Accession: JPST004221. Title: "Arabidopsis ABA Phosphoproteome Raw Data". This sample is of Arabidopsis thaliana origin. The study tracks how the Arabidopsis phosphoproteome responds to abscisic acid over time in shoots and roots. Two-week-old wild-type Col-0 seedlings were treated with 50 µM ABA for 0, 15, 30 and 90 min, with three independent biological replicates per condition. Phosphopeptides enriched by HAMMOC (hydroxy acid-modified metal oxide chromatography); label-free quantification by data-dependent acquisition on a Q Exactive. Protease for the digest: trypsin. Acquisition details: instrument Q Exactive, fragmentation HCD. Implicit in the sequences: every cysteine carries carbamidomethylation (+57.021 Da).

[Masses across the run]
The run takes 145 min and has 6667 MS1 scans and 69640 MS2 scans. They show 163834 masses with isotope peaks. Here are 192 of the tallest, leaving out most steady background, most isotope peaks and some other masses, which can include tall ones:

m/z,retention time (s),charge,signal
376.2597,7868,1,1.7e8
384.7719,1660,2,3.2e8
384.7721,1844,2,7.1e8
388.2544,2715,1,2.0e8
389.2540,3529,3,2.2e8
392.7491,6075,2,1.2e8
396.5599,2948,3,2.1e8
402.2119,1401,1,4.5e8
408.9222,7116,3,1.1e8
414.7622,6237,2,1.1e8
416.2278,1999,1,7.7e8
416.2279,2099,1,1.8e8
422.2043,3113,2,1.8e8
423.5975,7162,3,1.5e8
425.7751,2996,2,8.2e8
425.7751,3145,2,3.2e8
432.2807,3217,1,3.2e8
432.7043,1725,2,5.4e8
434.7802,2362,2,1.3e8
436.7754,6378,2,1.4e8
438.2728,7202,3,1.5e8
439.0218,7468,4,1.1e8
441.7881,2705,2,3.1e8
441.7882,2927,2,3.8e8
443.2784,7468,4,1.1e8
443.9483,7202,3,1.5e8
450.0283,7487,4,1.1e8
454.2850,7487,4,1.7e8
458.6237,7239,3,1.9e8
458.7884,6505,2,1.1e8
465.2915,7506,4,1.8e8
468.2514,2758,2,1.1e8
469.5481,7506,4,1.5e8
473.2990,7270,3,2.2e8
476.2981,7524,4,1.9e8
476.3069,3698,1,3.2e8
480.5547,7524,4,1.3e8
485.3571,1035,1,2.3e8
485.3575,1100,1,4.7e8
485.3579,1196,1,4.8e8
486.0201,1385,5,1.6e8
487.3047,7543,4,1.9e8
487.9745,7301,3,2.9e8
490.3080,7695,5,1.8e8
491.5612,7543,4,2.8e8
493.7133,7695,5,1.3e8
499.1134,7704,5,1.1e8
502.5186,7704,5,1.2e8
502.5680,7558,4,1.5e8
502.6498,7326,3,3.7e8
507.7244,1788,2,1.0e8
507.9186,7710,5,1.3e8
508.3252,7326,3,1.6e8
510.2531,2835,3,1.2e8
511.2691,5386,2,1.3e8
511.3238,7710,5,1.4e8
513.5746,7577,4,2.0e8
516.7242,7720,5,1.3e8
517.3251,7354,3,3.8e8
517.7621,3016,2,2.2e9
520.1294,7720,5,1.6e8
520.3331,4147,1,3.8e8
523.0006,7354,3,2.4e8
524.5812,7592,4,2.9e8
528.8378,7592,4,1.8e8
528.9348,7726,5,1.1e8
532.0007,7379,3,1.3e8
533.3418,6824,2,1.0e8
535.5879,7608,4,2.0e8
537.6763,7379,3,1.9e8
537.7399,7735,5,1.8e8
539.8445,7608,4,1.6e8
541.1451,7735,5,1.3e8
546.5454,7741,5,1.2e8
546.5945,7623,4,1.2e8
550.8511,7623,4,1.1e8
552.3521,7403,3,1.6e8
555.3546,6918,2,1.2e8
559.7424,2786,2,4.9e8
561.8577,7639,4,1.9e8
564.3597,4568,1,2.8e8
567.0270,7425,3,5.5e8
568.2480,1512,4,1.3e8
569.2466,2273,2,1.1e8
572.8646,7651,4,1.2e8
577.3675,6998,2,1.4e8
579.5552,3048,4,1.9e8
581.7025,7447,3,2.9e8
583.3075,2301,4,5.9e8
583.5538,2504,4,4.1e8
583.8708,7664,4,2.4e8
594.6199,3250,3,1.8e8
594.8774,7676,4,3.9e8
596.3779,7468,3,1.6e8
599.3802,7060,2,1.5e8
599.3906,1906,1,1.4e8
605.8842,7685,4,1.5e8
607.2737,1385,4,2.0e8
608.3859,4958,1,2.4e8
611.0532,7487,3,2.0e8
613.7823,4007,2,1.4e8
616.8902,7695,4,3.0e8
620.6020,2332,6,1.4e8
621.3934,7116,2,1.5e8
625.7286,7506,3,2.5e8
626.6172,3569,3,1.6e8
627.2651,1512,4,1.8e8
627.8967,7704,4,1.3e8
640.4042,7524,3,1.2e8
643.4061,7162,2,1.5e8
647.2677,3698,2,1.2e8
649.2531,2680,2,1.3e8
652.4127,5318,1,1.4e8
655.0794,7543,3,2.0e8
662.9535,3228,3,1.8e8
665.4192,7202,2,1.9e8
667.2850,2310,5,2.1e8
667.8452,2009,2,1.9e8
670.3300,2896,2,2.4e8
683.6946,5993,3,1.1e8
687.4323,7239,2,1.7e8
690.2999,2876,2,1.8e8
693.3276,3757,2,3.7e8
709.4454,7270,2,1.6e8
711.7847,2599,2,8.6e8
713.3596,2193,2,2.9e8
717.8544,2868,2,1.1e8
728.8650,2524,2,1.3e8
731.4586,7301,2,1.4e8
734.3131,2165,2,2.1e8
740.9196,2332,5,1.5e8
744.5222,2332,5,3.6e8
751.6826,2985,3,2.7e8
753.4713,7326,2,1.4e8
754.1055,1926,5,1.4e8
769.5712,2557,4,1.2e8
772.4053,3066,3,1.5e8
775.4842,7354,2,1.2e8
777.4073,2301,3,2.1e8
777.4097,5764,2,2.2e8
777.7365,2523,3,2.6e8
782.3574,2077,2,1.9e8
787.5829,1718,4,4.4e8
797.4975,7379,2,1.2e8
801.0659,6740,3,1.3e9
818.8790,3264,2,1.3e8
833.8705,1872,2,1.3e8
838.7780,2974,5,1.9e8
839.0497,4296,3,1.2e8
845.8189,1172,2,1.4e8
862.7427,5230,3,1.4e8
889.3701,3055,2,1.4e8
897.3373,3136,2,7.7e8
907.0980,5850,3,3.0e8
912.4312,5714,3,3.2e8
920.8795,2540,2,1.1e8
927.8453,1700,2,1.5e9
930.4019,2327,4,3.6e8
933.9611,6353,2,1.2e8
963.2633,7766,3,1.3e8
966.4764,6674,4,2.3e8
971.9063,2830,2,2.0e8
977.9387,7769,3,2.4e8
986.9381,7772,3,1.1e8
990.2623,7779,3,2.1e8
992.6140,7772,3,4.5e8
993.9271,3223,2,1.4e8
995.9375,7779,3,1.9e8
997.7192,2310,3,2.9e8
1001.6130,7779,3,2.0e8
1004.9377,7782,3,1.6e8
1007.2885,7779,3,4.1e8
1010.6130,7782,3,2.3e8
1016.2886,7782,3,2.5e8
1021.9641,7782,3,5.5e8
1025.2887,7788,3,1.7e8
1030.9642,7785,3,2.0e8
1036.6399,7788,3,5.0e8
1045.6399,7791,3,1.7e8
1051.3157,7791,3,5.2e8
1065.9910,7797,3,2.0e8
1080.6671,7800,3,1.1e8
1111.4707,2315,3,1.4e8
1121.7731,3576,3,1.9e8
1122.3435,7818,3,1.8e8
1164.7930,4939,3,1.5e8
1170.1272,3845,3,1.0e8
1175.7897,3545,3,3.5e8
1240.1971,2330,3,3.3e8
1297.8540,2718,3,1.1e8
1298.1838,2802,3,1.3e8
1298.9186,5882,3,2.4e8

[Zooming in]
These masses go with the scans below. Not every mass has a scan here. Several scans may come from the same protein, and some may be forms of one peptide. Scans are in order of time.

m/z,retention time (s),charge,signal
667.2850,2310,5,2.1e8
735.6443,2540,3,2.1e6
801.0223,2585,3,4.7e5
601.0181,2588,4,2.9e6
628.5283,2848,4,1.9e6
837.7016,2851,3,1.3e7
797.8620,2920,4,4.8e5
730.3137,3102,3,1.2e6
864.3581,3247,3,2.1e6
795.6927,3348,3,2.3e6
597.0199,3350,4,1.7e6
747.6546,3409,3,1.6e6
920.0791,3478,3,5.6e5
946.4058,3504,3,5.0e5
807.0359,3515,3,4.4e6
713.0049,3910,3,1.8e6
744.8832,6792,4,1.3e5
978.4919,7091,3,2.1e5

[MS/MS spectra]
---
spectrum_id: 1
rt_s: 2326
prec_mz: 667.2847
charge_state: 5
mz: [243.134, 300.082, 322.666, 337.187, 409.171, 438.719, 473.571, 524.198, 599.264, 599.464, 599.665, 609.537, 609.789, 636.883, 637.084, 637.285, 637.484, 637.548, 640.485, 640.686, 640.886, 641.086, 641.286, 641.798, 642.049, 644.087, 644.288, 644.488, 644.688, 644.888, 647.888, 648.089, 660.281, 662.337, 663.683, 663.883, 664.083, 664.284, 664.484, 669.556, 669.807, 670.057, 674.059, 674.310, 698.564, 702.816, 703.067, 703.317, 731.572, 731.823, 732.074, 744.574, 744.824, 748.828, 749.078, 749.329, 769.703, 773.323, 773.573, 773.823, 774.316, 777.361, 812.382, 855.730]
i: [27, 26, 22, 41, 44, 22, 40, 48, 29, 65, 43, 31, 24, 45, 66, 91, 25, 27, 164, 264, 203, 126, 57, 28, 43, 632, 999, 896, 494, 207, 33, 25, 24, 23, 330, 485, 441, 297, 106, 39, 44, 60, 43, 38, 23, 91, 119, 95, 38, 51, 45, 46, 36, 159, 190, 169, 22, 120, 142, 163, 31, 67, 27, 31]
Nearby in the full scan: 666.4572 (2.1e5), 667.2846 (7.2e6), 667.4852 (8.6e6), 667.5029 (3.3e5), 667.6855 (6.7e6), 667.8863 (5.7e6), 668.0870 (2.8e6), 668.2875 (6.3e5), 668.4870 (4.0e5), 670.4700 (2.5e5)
Rank 1: no confident match

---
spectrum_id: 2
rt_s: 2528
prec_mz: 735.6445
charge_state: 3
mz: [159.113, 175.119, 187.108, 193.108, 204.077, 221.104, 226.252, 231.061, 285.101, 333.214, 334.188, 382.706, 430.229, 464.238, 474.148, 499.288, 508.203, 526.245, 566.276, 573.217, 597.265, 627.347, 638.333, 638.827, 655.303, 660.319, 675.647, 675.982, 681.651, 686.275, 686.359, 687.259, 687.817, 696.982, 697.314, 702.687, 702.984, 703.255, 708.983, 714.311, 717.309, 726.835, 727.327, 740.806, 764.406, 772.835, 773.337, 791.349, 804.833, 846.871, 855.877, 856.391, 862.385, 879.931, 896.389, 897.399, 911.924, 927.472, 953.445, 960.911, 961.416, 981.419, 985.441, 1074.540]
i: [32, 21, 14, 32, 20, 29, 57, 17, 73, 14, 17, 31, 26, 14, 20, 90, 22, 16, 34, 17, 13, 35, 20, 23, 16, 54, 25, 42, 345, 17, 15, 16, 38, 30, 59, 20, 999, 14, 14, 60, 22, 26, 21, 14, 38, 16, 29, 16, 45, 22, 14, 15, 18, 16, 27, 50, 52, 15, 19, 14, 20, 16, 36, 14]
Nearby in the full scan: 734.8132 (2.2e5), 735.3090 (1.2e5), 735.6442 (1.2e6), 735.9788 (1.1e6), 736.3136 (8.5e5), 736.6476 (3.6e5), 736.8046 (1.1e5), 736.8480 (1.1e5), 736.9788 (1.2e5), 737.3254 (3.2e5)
Rank 1: HM(ox)IQEGSSM(ox)FYHQPS(ph)SVK
ID confidence: 0.80
Lower-ranked matches: HM(ox)IQEGSSM(ox)FYHQPSS(ph)VK (0.15)
The peaks do not settle the modification site.
Peak identities (best match): 159.113 = SV-CO internal, 187.108 = SV internal, 221.104 = b2-CH4SO, 285.101 = b2, 333.214 = y3, 334.188 = b3-CH4SO, 382.706 = y7-H3PO4(2+), 464.238 = y8-H3PO4(2+), 499.288 = y5-H3PO4, 508.203 = b9-H2O(2+), 526.245 = b4, 597.265 = y5, 627.347 = y6-H3PO4, 702.984 = p-H3PO4(3+), 714.311 = p-CH4SO(3+), 726.835 = y13-H3PO4(2+), 740.806 = b12(2+), 764.406 = y7-H3PO4, 791.349 = y14-H3PO4(2+), 804.833 = b13(2+), 862.385 = y7, 911.924 = y16-H3PO4(2+), 927.472 = y8-H3PO4, 960.911 = y16(2+), 961.416 = y16(2+) 13C, 985.441 = y17-H3PO4(2+), 1074.540 = y9-H3PO4

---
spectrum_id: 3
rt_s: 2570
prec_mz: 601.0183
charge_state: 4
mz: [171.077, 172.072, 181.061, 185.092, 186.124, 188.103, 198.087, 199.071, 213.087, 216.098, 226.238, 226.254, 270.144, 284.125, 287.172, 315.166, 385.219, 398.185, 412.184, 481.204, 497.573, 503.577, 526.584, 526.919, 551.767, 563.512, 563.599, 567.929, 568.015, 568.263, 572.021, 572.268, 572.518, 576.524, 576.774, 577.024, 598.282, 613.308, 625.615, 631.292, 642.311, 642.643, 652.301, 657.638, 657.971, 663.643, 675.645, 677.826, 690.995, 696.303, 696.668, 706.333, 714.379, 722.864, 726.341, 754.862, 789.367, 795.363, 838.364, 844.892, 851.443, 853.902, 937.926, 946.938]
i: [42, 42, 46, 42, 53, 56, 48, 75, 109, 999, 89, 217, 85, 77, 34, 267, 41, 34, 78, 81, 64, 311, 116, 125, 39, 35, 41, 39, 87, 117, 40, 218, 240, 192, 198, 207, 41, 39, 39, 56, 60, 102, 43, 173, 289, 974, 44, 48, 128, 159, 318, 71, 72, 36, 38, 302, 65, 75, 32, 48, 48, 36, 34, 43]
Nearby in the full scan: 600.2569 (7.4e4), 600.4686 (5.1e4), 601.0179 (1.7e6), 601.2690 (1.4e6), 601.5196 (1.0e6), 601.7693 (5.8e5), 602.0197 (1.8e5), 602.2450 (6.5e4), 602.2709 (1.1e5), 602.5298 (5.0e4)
Rank 1: TNVPDAQS(ph)PGEM(ox)NLHTVETHK
ID confidence: 0.99
Peak identities: 188.103 = a2, 198.087 = b2-H2O, 199.071 = b2-NH3, 216.098 = b2, 284.125 = PDA internal, 287.172 = a3, 315.166 = b3, 385.219 = y3, 412.184 = PDAQ internal, 503.577 = y13(3+), 576.524 = p-H3PO4(4+), 576.774 = p-H3PO4(4+) 13C, 577.024 = p-H3PO4(4+) 13C2, 598.282 = b6, 613.308 = y10(2+), 625.615 = y16(3+), 677.826 = y11(2+), 696.303 = y18(3+), 706.333 = y12(2+), 714.379 = y6, 722.864 = y13-CH4SO(2+), 726.341 = b7, 754.862 = y13(2+), 789.367 = y14-H3PO4(2+), 795.363 = b8-H3PO4, 838.364 = y14(2+), 851.443 = y7

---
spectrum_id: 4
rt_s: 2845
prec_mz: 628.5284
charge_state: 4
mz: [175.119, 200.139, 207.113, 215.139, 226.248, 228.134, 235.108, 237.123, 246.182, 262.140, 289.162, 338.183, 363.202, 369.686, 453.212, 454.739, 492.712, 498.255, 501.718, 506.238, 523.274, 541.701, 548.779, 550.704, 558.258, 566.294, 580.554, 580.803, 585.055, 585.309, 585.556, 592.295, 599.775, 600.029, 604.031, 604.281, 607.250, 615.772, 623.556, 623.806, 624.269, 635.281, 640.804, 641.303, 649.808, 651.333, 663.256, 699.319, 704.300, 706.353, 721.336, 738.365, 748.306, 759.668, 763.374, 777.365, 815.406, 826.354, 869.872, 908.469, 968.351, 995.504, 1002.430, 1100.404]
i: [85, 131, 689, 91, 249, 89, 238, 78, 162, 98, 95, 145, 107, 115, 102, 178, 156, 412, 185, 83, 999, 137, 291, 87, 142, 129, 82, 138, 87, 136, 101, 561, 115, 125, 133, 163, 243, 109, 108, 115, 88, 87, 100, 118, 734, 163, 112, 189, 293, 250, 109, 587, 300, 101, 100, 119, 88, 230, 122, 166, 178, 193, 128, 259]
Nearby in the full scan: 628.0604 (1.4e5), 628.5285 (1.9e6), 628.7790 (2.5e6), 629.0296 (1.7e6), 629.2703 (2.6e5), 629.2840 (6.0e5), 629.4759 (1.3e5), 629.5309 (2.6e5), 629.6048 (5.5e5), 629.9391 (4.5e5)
Rank 1: SFDRES(ph)PSNLDSTSGISQPHNR
ID confidence: 0.98
Peak identities: 175.119 = y1, 200.139 = NL-CO internal, 207.113 = a2, 228.134 = NL internal, 235.108 = b2, 262.140 = y4(2+), 289.162 = y2, 369.686 = y6(2+), 454.739 = y8(2+), 498.255 = y9(2+), 501.718 = b9-H3PO4(2+), 506.238 = b4, 523.274 = y4, 541.701 = b9-H2O(2+), 548.779 = y10(2+), 550.704 = b9(2+), 558.258 = b10-H3PO4(2+), 592.295 = y11(2+), 604.031 = p-H3PO4(4+), 604.281 = p-H3PO4(4+) 13C, 607.250 = b10(2+), 615.772 = b11-H3PO4(2+), 624.269 = p-NH3(4+), 635.281 = b5, 640.804 = y12-H2O(2+), 641.303 = y12-H2O(2+) 13C, 649.808 = y12(2+), 651.333 = y5, 704.300 = b6-H3PO4, 706.353 = y13(2+), 738.365 = y6, 759.668 = y20(3+), 763.374 = y14(2+), 908.469 = y8, 968.351 = b8-H2O, 995.504 = y9, 1002.430 = b9-H3PO4, 1100.404 = b9

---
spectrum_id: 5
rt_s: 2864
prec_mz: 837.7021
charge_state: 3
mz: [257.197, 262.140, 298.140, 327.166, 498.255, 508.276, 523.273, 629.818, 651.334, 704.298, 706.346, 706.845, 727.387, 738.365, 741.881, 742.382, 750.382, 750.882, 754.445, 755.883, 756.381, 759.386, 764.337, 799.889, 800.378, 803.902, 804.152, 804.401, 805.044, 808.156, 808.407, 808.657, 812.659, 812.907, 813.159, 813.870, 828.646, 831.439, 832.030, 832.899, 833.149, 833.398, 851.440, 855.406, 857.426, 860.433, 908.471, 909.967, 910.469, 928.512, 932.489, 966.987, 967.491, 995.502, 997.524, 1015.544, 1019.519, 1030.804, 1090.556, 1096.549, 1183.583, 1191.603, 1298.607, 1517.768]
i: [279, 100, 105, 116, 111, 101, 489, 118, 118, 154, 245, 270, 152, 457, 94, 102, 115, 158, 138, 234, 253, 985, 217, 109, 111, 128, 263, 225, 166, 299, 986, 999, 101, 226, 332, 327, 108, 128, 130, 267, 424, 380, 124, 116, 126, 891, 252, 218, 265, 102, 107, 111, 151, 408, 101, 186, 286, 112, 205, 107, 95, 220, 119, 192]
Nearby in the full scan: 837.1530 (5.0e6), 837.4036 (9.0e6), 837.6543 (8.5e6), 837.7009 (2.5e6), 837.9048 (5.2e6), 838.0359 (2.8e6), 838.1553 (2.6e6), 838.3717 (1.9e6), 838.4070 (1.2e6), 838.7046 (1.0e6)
Same neutral mass as scan 4, in a different charge state and at about the same time. Shared peaks include scan 4's y4, y4(2+), y5, y6, y8, y9, y9(2+) and y13(2+).
Rank 1: SFDRES(ph)PSNLDSTSGISQPHNR
ID confidence: 0.70
Lower-ranked matches: S(ph)FDRESPSNLDSTSGISQPHNR (0.25)
The peaks do not settle the modification site.
Peak identities (best match): 262.140 = y4(2+), 498.255 = y9(2+), 523.273 = y4, 651.334 = y5, 704.298 = b6-H3PO4, 706.346 = y13(2+), 706.845 = y13(2+) 13C, 738.365 = y6, 805.044 = p-H3PO4(3+), 832.030 = p-NH3(3+), 851.440 = y7, 855.406 = y16(2+), 908.471 = y8, 995.502 = y9, 1096.549 = y10, 1183.583 = y11, 1298.607 = y12

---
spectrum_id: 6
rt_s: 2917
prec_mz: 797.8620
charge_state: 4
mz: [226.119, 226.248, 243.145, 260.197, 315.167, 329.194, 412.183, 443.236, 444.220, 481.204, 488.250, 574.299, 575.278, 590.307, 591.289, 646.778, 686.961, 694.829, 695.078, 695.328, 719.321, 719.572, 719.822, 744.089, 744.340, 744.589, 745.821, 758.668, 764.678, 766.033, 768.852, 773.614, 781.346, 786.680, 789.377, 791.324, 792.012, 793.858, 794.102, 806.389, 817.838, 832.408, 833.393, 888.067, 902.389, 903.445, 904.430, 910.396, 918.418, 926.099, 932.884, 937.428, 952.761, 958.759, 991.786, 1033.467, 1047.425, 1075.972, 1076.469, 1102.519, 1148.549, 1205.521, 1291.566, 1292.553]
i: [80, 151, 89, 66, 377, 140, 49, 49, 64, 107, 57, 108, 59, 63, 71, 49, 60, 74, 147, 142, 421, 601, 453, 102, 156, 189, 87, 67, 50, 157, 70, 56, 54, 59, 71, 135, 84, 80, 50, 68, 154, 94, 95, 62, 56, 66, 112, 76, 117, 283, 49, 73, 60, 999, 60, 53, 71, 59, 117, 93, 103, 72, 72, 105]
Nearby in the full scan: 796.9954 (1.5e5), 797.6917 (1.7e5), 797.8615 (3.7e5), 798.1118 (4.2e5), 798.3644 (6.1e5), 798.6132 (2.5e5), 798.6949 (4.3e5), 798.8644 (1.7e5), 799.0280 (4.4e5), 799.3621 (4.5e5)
Against scan 3, this peptide measures about 787.37 Da heavier. Recurring here: scan 3's b3. Moved by the same mass, divided by the ion's charge: that scan's y13(2+) to 1148.549 (y21(2+) here), y13(3+) to 766.033 (y21(3+) here), y16(3+) to 888.067 (y24(3+) here), y18(3+) to 958.759 (y26(3+) here).
Rank 1: TNVPDAQS(ph)PGEM(ox)NLHTVETHKAEDSSGLK
ID confidence: 0.85
Peak identities: 260.197 = y2, 315.167 = b3, 412.183 = PDAQ internal, 719.321 = y26(4+), 719.572 = y26(4+) 13C, 719.822 = y26(4+) 13C2, 744.089 = y27(4+), 744.340 = y27(4+) 13C, 744.589 = y27(4+) 13C2, 766.033 = y21(3+), 806.389 = y8, 888.067 = y24(3+), 958.759 = y26(3+), 991.786 = y27(3+), 1148.549 = y21(2+)

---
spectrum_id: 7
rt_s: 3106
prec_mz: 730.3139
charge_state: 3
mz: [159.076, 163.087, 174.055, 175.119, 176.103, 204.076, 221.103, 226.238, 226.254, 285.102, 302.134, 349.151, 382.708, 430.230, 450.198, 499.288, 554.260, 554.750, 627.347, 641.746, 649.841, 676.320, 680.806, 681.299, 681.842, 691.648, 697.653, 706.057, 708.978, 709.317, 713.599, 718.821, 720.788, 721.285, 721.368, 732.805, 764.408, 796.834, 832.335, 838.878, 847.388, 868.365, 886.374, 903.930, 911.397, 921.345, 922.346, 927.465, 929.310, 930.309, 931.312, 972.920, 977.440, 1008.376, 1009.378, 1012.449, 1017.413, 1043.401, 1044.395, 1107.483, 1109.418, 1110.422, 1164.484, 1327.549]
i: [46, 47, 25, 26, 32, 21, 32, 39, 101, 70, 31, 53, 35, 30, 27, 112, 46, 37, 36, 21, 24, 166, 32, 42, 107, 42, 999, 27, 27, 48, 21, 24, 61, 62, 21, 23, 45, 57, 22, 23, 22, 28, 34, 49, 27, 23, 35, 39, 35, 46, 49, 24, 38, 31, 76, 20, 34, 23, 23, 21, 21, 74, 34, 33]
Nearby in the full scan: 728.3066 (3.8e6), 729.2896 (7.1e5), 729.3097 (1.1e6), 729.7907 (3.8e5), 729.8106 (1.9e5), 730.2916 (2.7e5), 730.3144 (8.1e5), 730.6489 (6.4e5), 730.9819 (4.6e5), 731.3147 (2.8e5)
Rank 1: HM(ox)IQEGSSMFYHQPSS(ph)VK
ID confidence: 0.55
Lower-ranked matches: HM(ox)IQEGSSMFYHQPS(ph)SVK (0.45)
The peaks do not settle the modification site.
Peak identities (best match): 221.103 = b2-CH4SO, 285.102 = b2, 382.708 = y7-H3PO4(2+), 499.288 = y5-H3PO4, 627.347 = y6-H3PO4, 697.653 = p-H3PO4(3+), 708.978 = p-CH4SO(3+), 709.317 = p-CH4SO(3+) 13C, 732.805 = b12(2+), 764.408 = y7-H3PO4, 796.834 = b13(2+), 847.388 = y15-H3PO4(2+), 868.365 = b8-H2O, 886.374 = b8, 903.930 = y16-H3PO4(2+), 927.465 = y8-H3PO4, 972.920 = b17-H3PO4(2+), 977.440 = y17-H3PO4(2+), 1017.413 = b9, 1164.484 = b10, 1327.549 = b11

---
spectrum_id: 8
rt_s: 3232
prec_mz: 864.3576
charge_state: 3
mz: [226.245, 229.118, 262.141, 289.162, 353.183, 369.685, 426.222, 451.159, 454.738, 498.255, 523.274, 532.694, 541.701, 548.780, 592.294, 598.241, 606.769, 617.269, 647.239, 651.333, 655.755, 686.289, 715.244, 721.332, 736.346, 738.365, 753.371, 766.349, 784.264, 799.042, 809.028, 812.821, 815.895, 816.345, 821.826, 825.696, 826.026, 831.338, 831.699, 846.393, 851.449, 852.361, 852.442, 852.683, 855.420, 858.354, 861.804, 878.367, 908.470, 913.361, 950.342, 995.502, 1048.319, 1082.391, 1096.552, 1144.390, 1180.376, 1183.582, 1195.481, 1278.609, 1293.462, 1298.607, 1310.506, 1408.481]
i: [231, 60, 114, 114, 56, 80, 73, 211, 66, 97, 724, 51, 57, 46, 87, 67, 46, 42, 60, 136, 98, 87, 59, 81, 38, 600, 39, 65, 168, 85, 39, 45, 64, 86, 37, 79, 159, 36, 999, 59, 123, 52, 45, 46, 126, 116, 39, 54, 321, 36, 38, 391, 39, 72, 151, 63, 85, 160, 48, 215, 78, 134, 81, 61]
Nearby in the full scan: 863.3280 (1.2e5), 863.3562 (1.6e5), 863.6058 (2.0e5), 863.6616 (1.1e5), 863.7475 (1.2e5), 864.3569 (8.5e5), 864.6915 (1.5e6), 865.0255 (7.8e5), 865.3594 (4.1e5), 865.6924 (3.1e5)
Against scan 4, this peptide measures about 79.97 Da heavier. Recurring here: that scan's y6, y6(2+), y8, y8(2+), y9, y9(2+), y10(2+) and y11(2+). Moved by the same mass: scan 4's b5 to 715.244, b9 to 1180.376.
Rank 1: S(ph)FDRES(ph)PSNLDSTSGISQPHNR
ID confidence: 0.99
Peak identities: 229.118 = LD internal, 262.141 = y4(2+), 289.162 = y2, 369.685 = y6(2+), 426.222 = y3, 454.738 = y8(2+), 498.255 = y9(2+), 523.274 = y4, 541.701 = b9-H3PO4(2+), 548.780 = y10(2+), 592.294 = y11(2+), 598.241 = b10-H3PO4(2+), 617.269 = b5-H3PO4, 651.333 = y5, 655.755 = b11-H3PO4(2+), 715.244 = b5, 721.332 = y6-NH3, 738.365 = y6, 784.264 = b6-H3PO4, 821.826 = b15-H3PO4(2+), 831.699 = p-H3PO4(3+), 851.449 = y7, 855.420 = y16(2+), 858.354 = p-H2O(3+), 861.804 = b15-H2O(2+), 878.367 = b16-H3PO4(2+), 908.470 = y8, 995.502 = y9, 1048.319 = b8-H2O, 1082.391 = b9-H3PO4, 1096.552 = y10, 1180.376 = b9, 1183.582 = y11, 1195.481 = b10-H3PO4, 1293.462 = b10, 1298.607 = y12, 1310.506 = b11-H3PO4, 1408.481 = b11

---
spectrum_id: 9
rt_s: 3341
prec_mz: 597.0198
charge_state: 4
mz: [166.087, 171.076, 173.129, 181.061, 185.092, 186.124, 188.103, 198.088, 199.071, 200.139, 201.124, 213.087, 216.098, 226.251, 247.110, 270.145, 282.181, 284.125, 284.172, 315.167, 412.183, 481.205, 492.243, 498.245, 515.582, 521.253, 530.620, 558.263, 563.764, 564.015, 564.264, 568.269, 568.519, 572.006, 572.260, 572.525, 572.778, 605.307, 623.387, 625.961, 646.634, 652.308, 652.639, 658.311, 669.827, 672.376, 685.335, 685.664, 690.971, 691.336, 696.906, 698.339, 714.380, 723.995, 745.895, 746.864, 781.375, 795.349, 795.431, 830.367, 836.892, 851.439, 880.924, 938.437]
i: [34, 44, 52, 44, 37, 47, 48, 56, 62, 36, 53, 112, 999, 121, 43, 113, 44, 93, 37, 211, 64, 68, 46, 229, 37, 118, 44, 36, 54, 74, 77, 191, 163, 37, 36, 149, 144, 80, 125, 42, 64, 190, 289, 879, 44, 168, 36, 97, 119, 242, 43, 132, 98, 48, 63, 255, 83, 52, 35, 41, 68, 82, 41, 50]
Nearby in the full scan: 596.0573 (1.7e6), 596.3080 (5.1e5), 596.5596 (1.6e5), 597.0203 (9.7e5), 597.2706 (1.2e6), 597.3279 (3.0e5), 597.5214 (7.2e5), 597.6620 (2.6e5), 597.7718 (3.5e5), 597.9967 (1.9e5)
Compared with scan 3, the neutral mass is about 15.99 Da lighter. The peaks in common include that scan's b2, b3, y6 and y7. Shifted by that mass, divided by the ion's charge: scan 3's y10(2+) to 605.307, y11(2+) to 669.827, y12(2+) to 698.339, y13(2+) to 746.864, y13(3+) to 498.245.
Rank 1: TNVPDAQS(ph)PGEMNLHTVETHK
ID confidence: 0.99
Peak identities: 188.103 = a2, 198.088 = b2-H2O, 199.071 = b2-NH3, 216.098 = b2, 284.125 = PDA internal, 284.172 = y2, 315.167 = b3, 412.183 = PDAQ internal, 498.245 = y13(3+), 572.525 = p-H3PO4(4+), 572.778 = p-H3PO4(4+) 13C, 605.307 = y10(2+), 669.827 = y11(2+), 690.971 = y18(3+), 698.339 = y12(2+), 714.380 = y6, 723.995 = y19(3+), 746.864 = y13(2+), 781.375 = y14-H3PO4(2+), 830.367 = y14(2+), 851.439 = y7, 880.924 = y16-H3PO4(2+), 938.437 = y17-H3PO4(2+)

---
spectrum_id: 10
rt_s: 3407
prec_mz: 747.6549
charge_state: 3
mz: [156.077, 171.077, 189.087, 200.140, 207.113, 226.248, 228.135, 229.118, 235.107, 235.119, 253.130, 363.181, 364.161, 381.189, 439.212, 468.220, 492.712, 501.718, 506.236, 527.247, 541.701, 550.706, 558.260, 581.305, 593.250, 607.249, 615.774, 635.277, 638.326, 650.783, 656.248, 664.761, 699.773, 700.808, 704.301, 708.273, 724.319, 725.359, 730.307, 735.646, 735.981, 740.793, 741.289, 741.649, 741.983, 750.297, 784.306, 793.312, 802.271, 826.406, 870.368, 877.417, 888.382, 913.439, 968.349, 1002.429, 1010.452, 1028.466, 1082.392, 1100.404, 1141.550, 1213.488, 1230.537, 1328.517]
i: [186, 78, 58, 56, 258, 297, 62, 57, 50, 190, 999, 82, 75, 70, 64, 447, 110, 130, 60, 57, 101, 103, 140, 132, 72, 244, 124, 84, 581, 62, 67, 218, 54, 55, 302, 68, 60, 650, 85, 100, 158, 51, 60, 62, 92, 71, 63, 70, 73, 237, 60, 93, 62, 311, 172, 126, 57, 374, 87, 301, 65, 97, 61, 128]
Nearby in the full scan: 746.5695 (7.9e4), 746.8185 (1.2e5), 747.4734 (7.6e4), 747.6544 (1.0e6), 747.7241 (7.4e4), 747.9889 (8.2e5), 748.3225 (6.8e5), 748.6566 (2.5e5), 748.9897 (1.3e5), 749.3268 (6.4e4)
Against scan 4, this peptide measures about 270.14 Da lighter. Shared peaks include scan 4's b2, b4, b5, b9, b9(2+) and b10(2+). Shifted by that mass: scan 4's y4 to 253.130 (y2 here), y5 to 381.189 (y3 here), y6 to 468.220 (y4 here), y8 to 638.326 (y6 here), y9 to 725.359 (y7 here).
Rank 1: SFDRES(ph)PSNLDSTSGISQPH
ID confidence: 0.99
Peak identities: 156.077 = y1, 171.077 = ST-H2O internal, 189.087 = ST internal, 200.140 = NL-CO internal, 207.113 = a2, 228.135 = NL internal, 229.118 = LD internal, 235.107 = b2, 235.119 = y2-H2O, 253.130 = y2, 363.181 = y7(2+), 364.161 = y3-NH3, 381.189 = y3, 468.220 = y4, 501.718 = b9-H3PO4(2+), 506.236 = b4, 527.247 = PSNLD internal, 541.701 = b9-H2O(2+), 550.706 = b9(2+), 558.260 = b10-H3PO4(2+), 581.305 = y5, 607.249 = b10(2+), 615.774 = b11-H3PO4(2+), 635.277 = b5, 638.326 = y6, 656.248 = b11-NH3(2+), 664.761 = b11(2+), 704.301 = b6-H3PO4, 708.273 = b12(2+), 725.359 = y7, 741.649 = p-H2O(3+), 741.983 = p-NH3(3+), 793.312 = b14-H2O(2+), 802.271 = b6, 826.406 = y8, 888.382 = b8-H3PO4, 913.439 = y9, 968.349 = b8-H2O, 1002.429 = b9-H3PO4, 1010.452 = y10-H2O, 1028.466 = y10, 1082.392 = b9-H2O, 1100.404 = b9, 1141.550 = y11, 1213.488 = b10, 1230.537 = b11-H3PO4, 1328.517 = b11

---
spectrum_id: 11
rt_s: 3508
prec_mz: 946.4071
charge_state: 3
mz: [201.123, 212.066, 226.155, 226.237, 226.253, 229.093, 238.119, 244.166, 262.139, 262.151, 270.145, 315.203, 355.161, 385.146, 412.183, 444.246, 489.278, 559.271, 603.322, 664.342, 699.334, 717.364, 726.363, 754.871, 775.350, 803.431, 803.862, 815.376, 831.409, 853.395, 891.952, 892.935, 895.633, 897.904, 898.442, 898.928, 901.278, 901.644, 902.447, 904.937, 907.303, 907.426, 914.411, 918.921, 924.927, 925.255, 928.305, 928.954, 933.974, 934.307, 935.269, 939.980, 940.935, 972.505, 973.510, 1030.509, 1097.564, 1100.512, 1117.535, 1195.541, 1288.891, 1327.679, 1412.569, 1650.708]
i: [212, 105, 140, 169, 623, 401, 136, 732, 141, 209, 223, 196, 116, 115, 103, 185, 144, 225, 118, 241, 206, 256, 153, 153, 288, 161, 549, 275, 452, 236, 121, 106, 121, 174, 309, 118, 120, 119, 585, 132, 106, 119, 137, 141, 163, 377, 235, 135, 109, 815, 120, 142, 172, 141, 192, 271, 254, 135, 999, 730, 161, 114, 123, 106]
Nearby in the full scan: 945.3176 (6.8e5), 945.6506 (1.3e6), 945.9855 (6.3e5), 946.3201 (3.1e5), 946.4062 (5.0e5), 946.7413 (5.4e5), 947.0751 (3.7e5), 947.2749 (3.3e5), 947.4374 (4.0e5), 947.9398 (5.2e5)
Rank 1: NNSSSTTSFSSNES(ph)PISQANNNNLSR
ID confidence: 0.40
Lower-ranked matches: NNSSSTTSFSS(ph)NESPISQANNNNLSR (0.15); NNSSSTTSFS(ph)SNESPISQANNNNLSR (0.15)
The peaks do not settle the modification site.
Peak identities (best match): 212.066 = b2-NH3, 229.093 = b2, 262.151 = y2, 385.146 = b4-H2O, 489.278 = y4, 559.271 = y10(2+), 603.322 = y5, 664.342 = y12(2+), 717.364 = y6, 831.409 = y7, 902.447 = y8, 907.426 = y17-H3PO4(2+), 1030.509 = y9, 1100.512 = y10-NH3, 1117.535 = y10, 1327.679 = y12, 1412.569 = b14-H3PO4

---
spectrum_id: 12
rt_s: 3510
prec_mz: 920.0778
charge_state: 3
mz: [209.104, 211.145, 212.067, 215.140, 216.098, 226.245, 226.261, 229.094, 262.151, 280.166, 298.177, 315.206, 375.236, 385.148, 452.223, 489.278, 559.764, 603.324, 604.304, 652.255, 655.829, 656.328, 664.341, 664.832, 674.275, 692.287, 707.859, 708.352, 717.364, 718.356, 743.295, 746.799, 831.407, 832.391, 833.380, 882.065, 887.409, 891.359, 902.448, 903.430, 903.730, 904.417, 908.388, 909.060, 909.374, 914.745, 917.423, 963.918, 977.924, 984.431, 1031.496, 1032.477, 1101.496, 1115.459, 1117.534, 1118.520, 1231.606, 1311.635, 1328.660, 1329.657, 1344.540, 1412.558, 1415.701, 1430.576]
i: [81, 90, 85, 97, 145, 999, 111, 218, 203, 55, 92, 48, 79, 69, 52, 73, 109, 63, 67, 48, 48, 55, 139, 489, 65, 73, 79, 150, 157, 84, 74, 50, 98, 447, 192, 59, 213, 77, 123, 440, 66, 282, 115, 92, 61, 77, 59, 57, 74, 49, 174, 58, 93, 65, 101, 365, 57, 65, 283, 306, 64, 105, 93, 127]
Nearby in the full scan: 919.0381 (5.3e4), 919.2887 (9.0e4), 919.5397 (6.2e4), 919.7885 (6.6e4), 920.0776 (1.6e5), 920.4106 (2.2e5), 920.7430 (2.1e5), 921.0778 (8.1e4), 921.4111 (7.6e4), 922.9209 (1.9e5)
Rank 1: NNSSSTTSFSSNESPISQAN(deam)NNNLSR
ID confidence: 0.75
Lower-ranked matches: NNSSSTTSFSSNESPISQANN(deam)NNLSR (0.10); NNSSSTTSFSSNESPISQANNN(deam)NLSR (0.10)
The peaks do not settle the modification site.
Peak identities (best match): 211.145 = PI internal, 212.067 = b2-NH3, 216.098 = SQ internal, 229.094 = b2, 262.151 = y2, 280.166 = SPI-H2O internal, 298.177 = SPI internal, 375.236 = y3, 385.148 = b4-H2O, 452.223 = y8(2+), 489.278 = y4, 559.764 = y10(2+), 603.324 = y5, 655.829 = y12-H2O(2+), 656.328 = y12-NH3(2+), 664.832 = y12(2+), 674.275 = b7-H2O, 692.287 = b7, 708.352 = y13(2+), 717.364 = y6, 832.391 = y7, 882.065 = y25(3+), 903.430 = y8, 1031.496 = y9, 1101.496 = y10-NH3, 1118.520 = y10, 1231.606 = y11, 1311.635 = y12-NH3, 1328.660 = y12, 1329.657 = y12 13C, 1412.558 = b14-H2O, 1415.701 = y13, 1430.576 = b14

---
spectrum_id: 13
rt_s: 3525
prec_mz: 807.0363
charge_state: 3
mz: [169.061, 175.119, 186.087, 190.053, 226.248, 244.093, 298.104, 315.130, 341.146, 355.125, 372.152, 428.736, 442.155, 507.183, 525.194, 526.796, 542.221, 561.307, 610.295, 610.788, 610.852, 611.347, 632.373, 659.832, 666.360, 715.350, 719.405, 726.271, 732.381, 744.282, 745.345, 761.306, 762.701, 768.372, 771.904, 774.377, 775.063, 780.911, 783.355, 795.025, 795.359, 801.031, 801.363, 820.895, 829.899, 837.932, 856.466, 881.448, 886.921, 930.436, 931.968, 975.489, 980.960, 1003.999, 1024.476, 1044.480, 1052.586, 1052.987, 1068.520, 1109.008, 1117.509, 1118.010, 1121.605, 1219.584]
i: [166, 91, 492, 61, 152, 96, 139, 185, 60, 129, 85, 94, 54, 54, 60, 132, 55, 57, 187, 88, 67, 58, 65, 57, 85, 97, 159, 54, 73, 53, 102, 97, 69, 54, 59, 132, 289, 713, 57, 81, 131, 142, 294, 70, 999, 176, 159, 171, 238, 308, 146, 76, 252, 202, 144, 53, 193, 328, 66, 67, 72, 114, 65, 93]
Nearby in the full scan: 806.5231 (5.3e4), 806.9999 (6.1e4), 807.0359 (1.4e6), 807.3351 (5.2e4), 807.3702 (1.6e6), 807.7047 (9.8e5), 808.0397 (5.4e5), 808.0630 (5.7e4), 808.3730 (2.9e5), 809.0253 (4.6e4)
Rank 1: ANEGSTSNPDQVS(ph)PVHSATTALR
ID confidence: 0.99
Peak identities: 169.061 = b2-NH3, 175.119 = y1, 186.087 = b2, 244.093 = NE internal, 298.104 = b3-NH3, 315.130 = b3, 341.146 = PDQ internal, 355.125 = b4-NH3, 372.152 = b4, 428.736 = y8(2+), 442.155 = b5-NH3, 526.796 = y10(2+), 542.221 = b6-H2O, 561.307 = y11-H3PO4(2+), 610.295 = y11(2+), 632.373 = y6, 659.832 = y12(2+), 715.350 = y13-NH3(2+), 719.405 = y7, 732.381 = y14-H3PO4(2+), 744.282 = b8-NH3, 745.345 = y21(3+), 761.306 = b8, 774.377 = p-H3PO4(3+), 780.911 = y15-H3PO4(2+), 783.355 = y22(3+), 801.031 = p-H2O(3+), 801.363 = p-NH3(3+), 820.895 = y15-H2O(2+), 829.899 = y15(2+), 837.932 = y16-H3PO4(2+), 856.466 = y8, 881.448 = y17-H3PO4(2+), 886.921 = y16(2+), 930.436 = y17(2+), 931.968 = y18-H3PO4(2+), 975.489 = y19-H3PO4(2+), 980.960 = y18(2+), 1003.999 = y20-H3PO4(2+), 1024.476 = y19(2+), 1044.480 = y20-NH3(2+), 1052.586 = y10, 1052.987 = y20(2+), 1068.520 = y21-H3PO4(2+), 1117.509 = y21(2+), 1118.010 = y21(2+) 13C, 1121.605 = y11-H3PO4, 1219.584 = y11

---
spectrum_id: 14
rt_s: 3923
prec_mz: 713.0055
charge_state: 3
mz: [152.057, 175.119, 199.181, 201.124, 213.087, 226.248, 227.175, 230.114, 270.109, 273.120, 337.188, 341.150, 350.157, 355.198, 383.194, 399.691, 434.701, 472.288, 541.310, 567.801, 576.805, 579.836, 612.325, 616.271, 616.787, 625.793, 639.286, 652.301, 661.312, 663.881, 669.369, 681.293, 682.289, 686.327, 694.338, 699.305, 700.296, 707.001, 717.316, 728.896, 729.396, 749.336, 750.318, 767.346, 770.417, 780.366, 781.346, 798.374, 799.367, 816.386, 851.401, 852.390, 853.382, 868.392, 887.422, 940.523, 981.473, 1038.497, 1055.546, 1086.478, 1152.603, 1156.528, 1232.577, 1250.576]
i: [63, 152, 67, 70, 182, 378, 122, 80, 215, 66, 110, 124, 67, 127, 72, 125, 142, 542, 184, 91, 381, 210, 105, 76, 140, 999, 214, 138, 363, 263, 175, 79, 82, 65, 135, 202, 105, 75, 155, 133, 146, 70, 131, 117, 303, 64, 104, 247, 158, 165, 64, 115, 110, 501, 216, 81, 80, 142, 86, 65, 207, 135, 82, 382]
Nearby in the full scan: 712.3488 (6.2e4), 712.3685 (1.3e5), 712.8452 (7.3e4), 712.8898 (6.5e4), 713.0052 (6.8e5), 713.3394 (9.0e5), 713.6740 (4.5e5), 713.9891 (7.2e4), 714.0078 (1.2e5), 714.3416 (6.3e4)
Rank 1: NGTQNTTVAPDGLTQS(ph)PSLR
ID confidence: 0.98
Peak identities: 175.119 = y1, 201.124 = TV internal, 213.087 = PD internal, 230.114 = TQ internal, 270.109 = PDG internal, 273.120 = b3, 383.194 = VAPD internal, 434.701 = y7(2+), 472.288 = y4, 541.310 = y5-H3PO4, 576.805 = y11-H3PO4(2+), 612.325 = y12-H3PO4(2+), 616.271 = b6, 616.787 = y11-H2O(2+), 625.793 = y11(2+), 639.286 = y5, 652.301 = y12-H2O(2+), 661.312 = y12(2+), 669.369 = y6-H3PO4, 699.305 = b7-H2O, 700.296 = b7-NH3, 707.001 = p-H2O(3+), 717.316 = b7, 749.336 = y6-H2O, 750.318 = y6-NH3, 767.346 = y6, 770.417 = y7-H3PO4, 798.374 = b8-H2O, 816.386 = b8, 868.392 = y7, 887.422 = b9, 940.523 = y9-H3PO4, 981.473 = y8, 1038.497 = y9, 1055.546 = y10-H3PO4, 1152.603 = y11-H3PO4, 1156.528 = b12, 1232.577 = y11-H2O, 1250.576 = y11

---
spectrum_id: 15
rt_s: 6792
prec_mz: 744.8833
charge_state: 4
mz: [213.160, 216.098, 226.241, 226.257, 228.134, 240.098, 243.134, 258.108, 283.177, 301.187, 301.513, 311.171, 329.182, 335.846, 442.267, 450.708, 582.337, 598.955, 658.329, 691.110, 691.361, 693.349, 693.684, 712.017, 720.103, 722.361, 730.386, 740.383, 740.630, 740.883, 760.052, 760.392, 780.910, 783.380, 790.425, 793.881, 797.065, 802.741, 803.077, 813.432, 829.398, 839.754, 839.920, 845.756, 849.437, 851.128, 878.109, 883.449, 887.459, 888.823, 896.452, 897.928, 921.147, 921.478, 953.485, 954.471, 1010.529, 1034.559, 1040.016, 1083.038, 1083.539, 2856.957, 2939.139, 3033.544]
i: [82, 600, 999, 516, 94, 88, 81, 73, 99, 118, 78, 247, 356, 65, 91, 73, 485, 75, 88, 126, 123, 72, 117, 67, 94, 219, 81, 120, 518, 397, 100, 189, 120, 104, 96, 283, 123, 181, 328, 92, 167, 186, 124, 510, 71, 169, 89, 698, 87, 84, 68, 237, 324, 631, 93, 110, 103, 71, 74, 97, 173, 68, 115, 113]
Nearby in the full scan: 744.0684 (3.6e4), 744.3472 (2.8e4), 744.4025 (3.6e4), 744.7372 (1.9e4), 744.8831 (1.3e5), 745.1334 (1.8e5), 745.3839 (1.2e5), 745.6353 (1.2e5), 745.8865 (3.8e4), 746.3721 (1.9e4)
Rank 1: NTLLEQLSGLIHAPSVQFQHT(ph)PPVNR
ID confidence: 0.95
Peak identities: 216.098 = b2, 228.134 = VQ internal, 240.098 = EQ-H2O internal, 243.134 = LE internal, 258.108 = EQ internal, 301.187 = a3, 311.171 = b3-H2O, 329.182 = b3, 442.267 = b4, 450.708 = y7(2+), 582.337 = y5, 598.955 = y15(3+), 691.110 = y24(4+), 691.361 = y24(4+) 13C, 693.349 = y18(3+), 693.684 = y18(3+) 13C, 722.361 = y19(3+), 740.383 = p-H2O(4+), 740.630 = p-NH3(4+), 740.883 = p-NH3(4+) 13C, 760.052 = y20(3+), 760.392 = y20(3+) 13C, 793.881 = y13(2+), 802.741 = y21(3+), 803.077 = y21(3+) 13C, 829.398 = y14(2+), 845.756 = y22(3+), 883.449 = y23(3+), 897.928 = y15(2+), 921.147 = y24(3+), 921.478 = y24(3+) 13C, 954.471 = y16(2+), 1083.038 = y19(2+), 1083.539 = y19(2+) 13C

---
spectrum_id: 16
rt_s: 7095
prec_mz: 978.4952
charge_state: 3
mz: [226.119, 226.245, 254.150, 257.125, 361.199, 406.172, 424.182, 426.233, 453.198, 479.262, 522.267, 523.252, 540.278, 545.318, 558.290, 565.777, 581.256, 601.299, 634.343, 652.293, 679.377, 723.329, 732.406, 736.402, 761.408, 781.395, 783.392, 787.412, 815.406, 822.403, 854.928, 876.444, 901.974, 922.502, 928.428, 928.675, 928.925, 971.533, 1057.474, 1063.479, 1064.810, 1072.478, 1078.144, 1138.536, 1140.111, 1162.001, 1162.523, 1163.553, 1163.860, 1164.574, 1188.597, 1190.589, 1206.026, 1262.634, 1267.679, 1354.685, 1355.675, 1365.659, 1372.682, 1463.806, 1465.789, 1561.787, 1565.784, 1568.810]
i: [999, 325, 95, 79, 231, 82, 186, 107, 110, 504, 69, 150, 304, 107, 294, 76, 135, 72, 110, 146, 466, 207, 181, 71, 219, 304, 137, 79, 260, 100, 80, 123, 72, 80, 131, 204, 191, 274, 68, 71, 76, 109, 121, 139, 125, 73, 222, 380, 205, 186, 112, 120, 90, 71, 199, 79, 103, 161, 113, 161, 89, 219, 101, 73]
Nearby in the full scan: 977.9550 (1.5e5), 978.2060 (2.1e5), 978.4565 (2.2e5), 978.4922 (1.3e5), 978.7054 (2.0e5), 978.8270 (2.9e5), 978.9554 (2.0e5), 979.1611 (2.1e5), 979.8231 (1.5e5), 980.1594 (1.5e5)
Rank 1: QQTTVPVSVGGGNFPVGGLS(ph)PLSEAIWR
ID confidence: 0.90
Peak identities: 254.150 = PVG internal, 257.125 = b2, 361.199 = y2, 540.278 = b5-H2O, 545.318 = y4, 558.290 = b5, 634.343 = y12-H3PO4(2+), 732.406 = y14-H3PO4(2+), 736.402 = b7-H2O, 781.395 = y14(2+), 854.928 = y15(2+), 922.502 = b9-H2O, 971.533 = y8, 1138.536 = y9, 1188.597 = y23(2+), 1267.679 = y12-H3PO4, 1354.685 = b14-H2O, 1365.659 = y12, 1372.682 = b14, 1463.806 = y14-H3PO4, 1561.787 = y14, 1568.810 = b16

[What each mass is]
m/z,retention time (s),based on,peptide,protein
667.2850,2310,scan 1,unassigned,-
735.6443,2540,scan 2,HM(ox)IQEGSSM(ox)FYHQPS(ph)SVK (site uncertain),SCL5
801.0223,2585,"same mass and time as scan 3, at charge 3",TNVPDAQS(ph)PGEM(ox)NLHTVETHK,SYD
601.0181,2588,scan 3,TNVPDAQS(ph)PGEM(ox)NLHTVETHK,SYD
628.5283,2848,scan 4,SFDRES(ph)PSNLDSTSGISQPHNR,SYD
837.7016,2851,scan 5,SFDRES(ph)PSNLDSTSGISQPHNR (site uncertain),SYD
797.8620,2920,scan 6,TNVPDAQS(ph)PGEM(ox)NLHTVETHKAEDSSGLK,SYD
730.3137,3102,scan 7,HM(ox)IQEGSSMFYHQPSS(ph)VK (site uncertain),SCL5
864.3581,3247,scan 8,S(ph)FDRES(ph)PSNLDSTSGISQPHNR,SYD
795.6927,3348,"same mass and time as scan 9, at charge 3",TNVPDAQS(ph)PGEMNLHTVETHK,SYD
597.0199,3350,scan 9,TNVPDAQS(ph)PGEMNLHTVETHK,SYD
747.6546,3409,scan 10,SFDRES(ph)PSNLDSTSGISQPH,SYD
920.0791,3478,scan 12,NNSSSTTSFSSNESPISQAN(deam)NNNLSR (site uncertain),SCL5
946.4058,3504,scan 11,NNSSSTTSFSSNES(ph)PISQANNNNLSR (only a guess),"SCL5, if the peptide is right"
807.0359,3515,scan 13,ANEGSTSNPDQVS(ph)PVHSATTALR,SYD
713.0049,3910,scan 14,NGTQNTTVAPDGLTQS(ph)PSLR,ABCG11
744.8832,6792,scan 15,NTLLEQLSGLIHAPSVQFQHT(ph)PPVNR,HDA6
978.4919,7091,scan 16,QQTTVPVSVGGGNFPVGGLS(ph)PLSEAIWR,ABCG11

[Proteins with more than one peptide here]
- Scans 2, 7 and 12: 2 peptides of Scarecrow-like protein 5 (SCL5, Q8H125). These scans cover residues 78-95 and 126-151 of its 597 residues. Scan 11 may belong here too.
- Scans 3, 4, 5, 6, 8, 9, 10 and 13: 5 peptides of Chromatin structure-remodeling complex protein SYD (SYD, F4IHS2). These scans cover residues 149-170, 1595-1617 and 1899-1927 of its 3574 residues.
- Scans 14 and 16: 2 peptides of ABC transporter G family member 11 (ABCG11, Q8RXN0). These scans cover residues 8-35 and 671-690 of its 703 residues.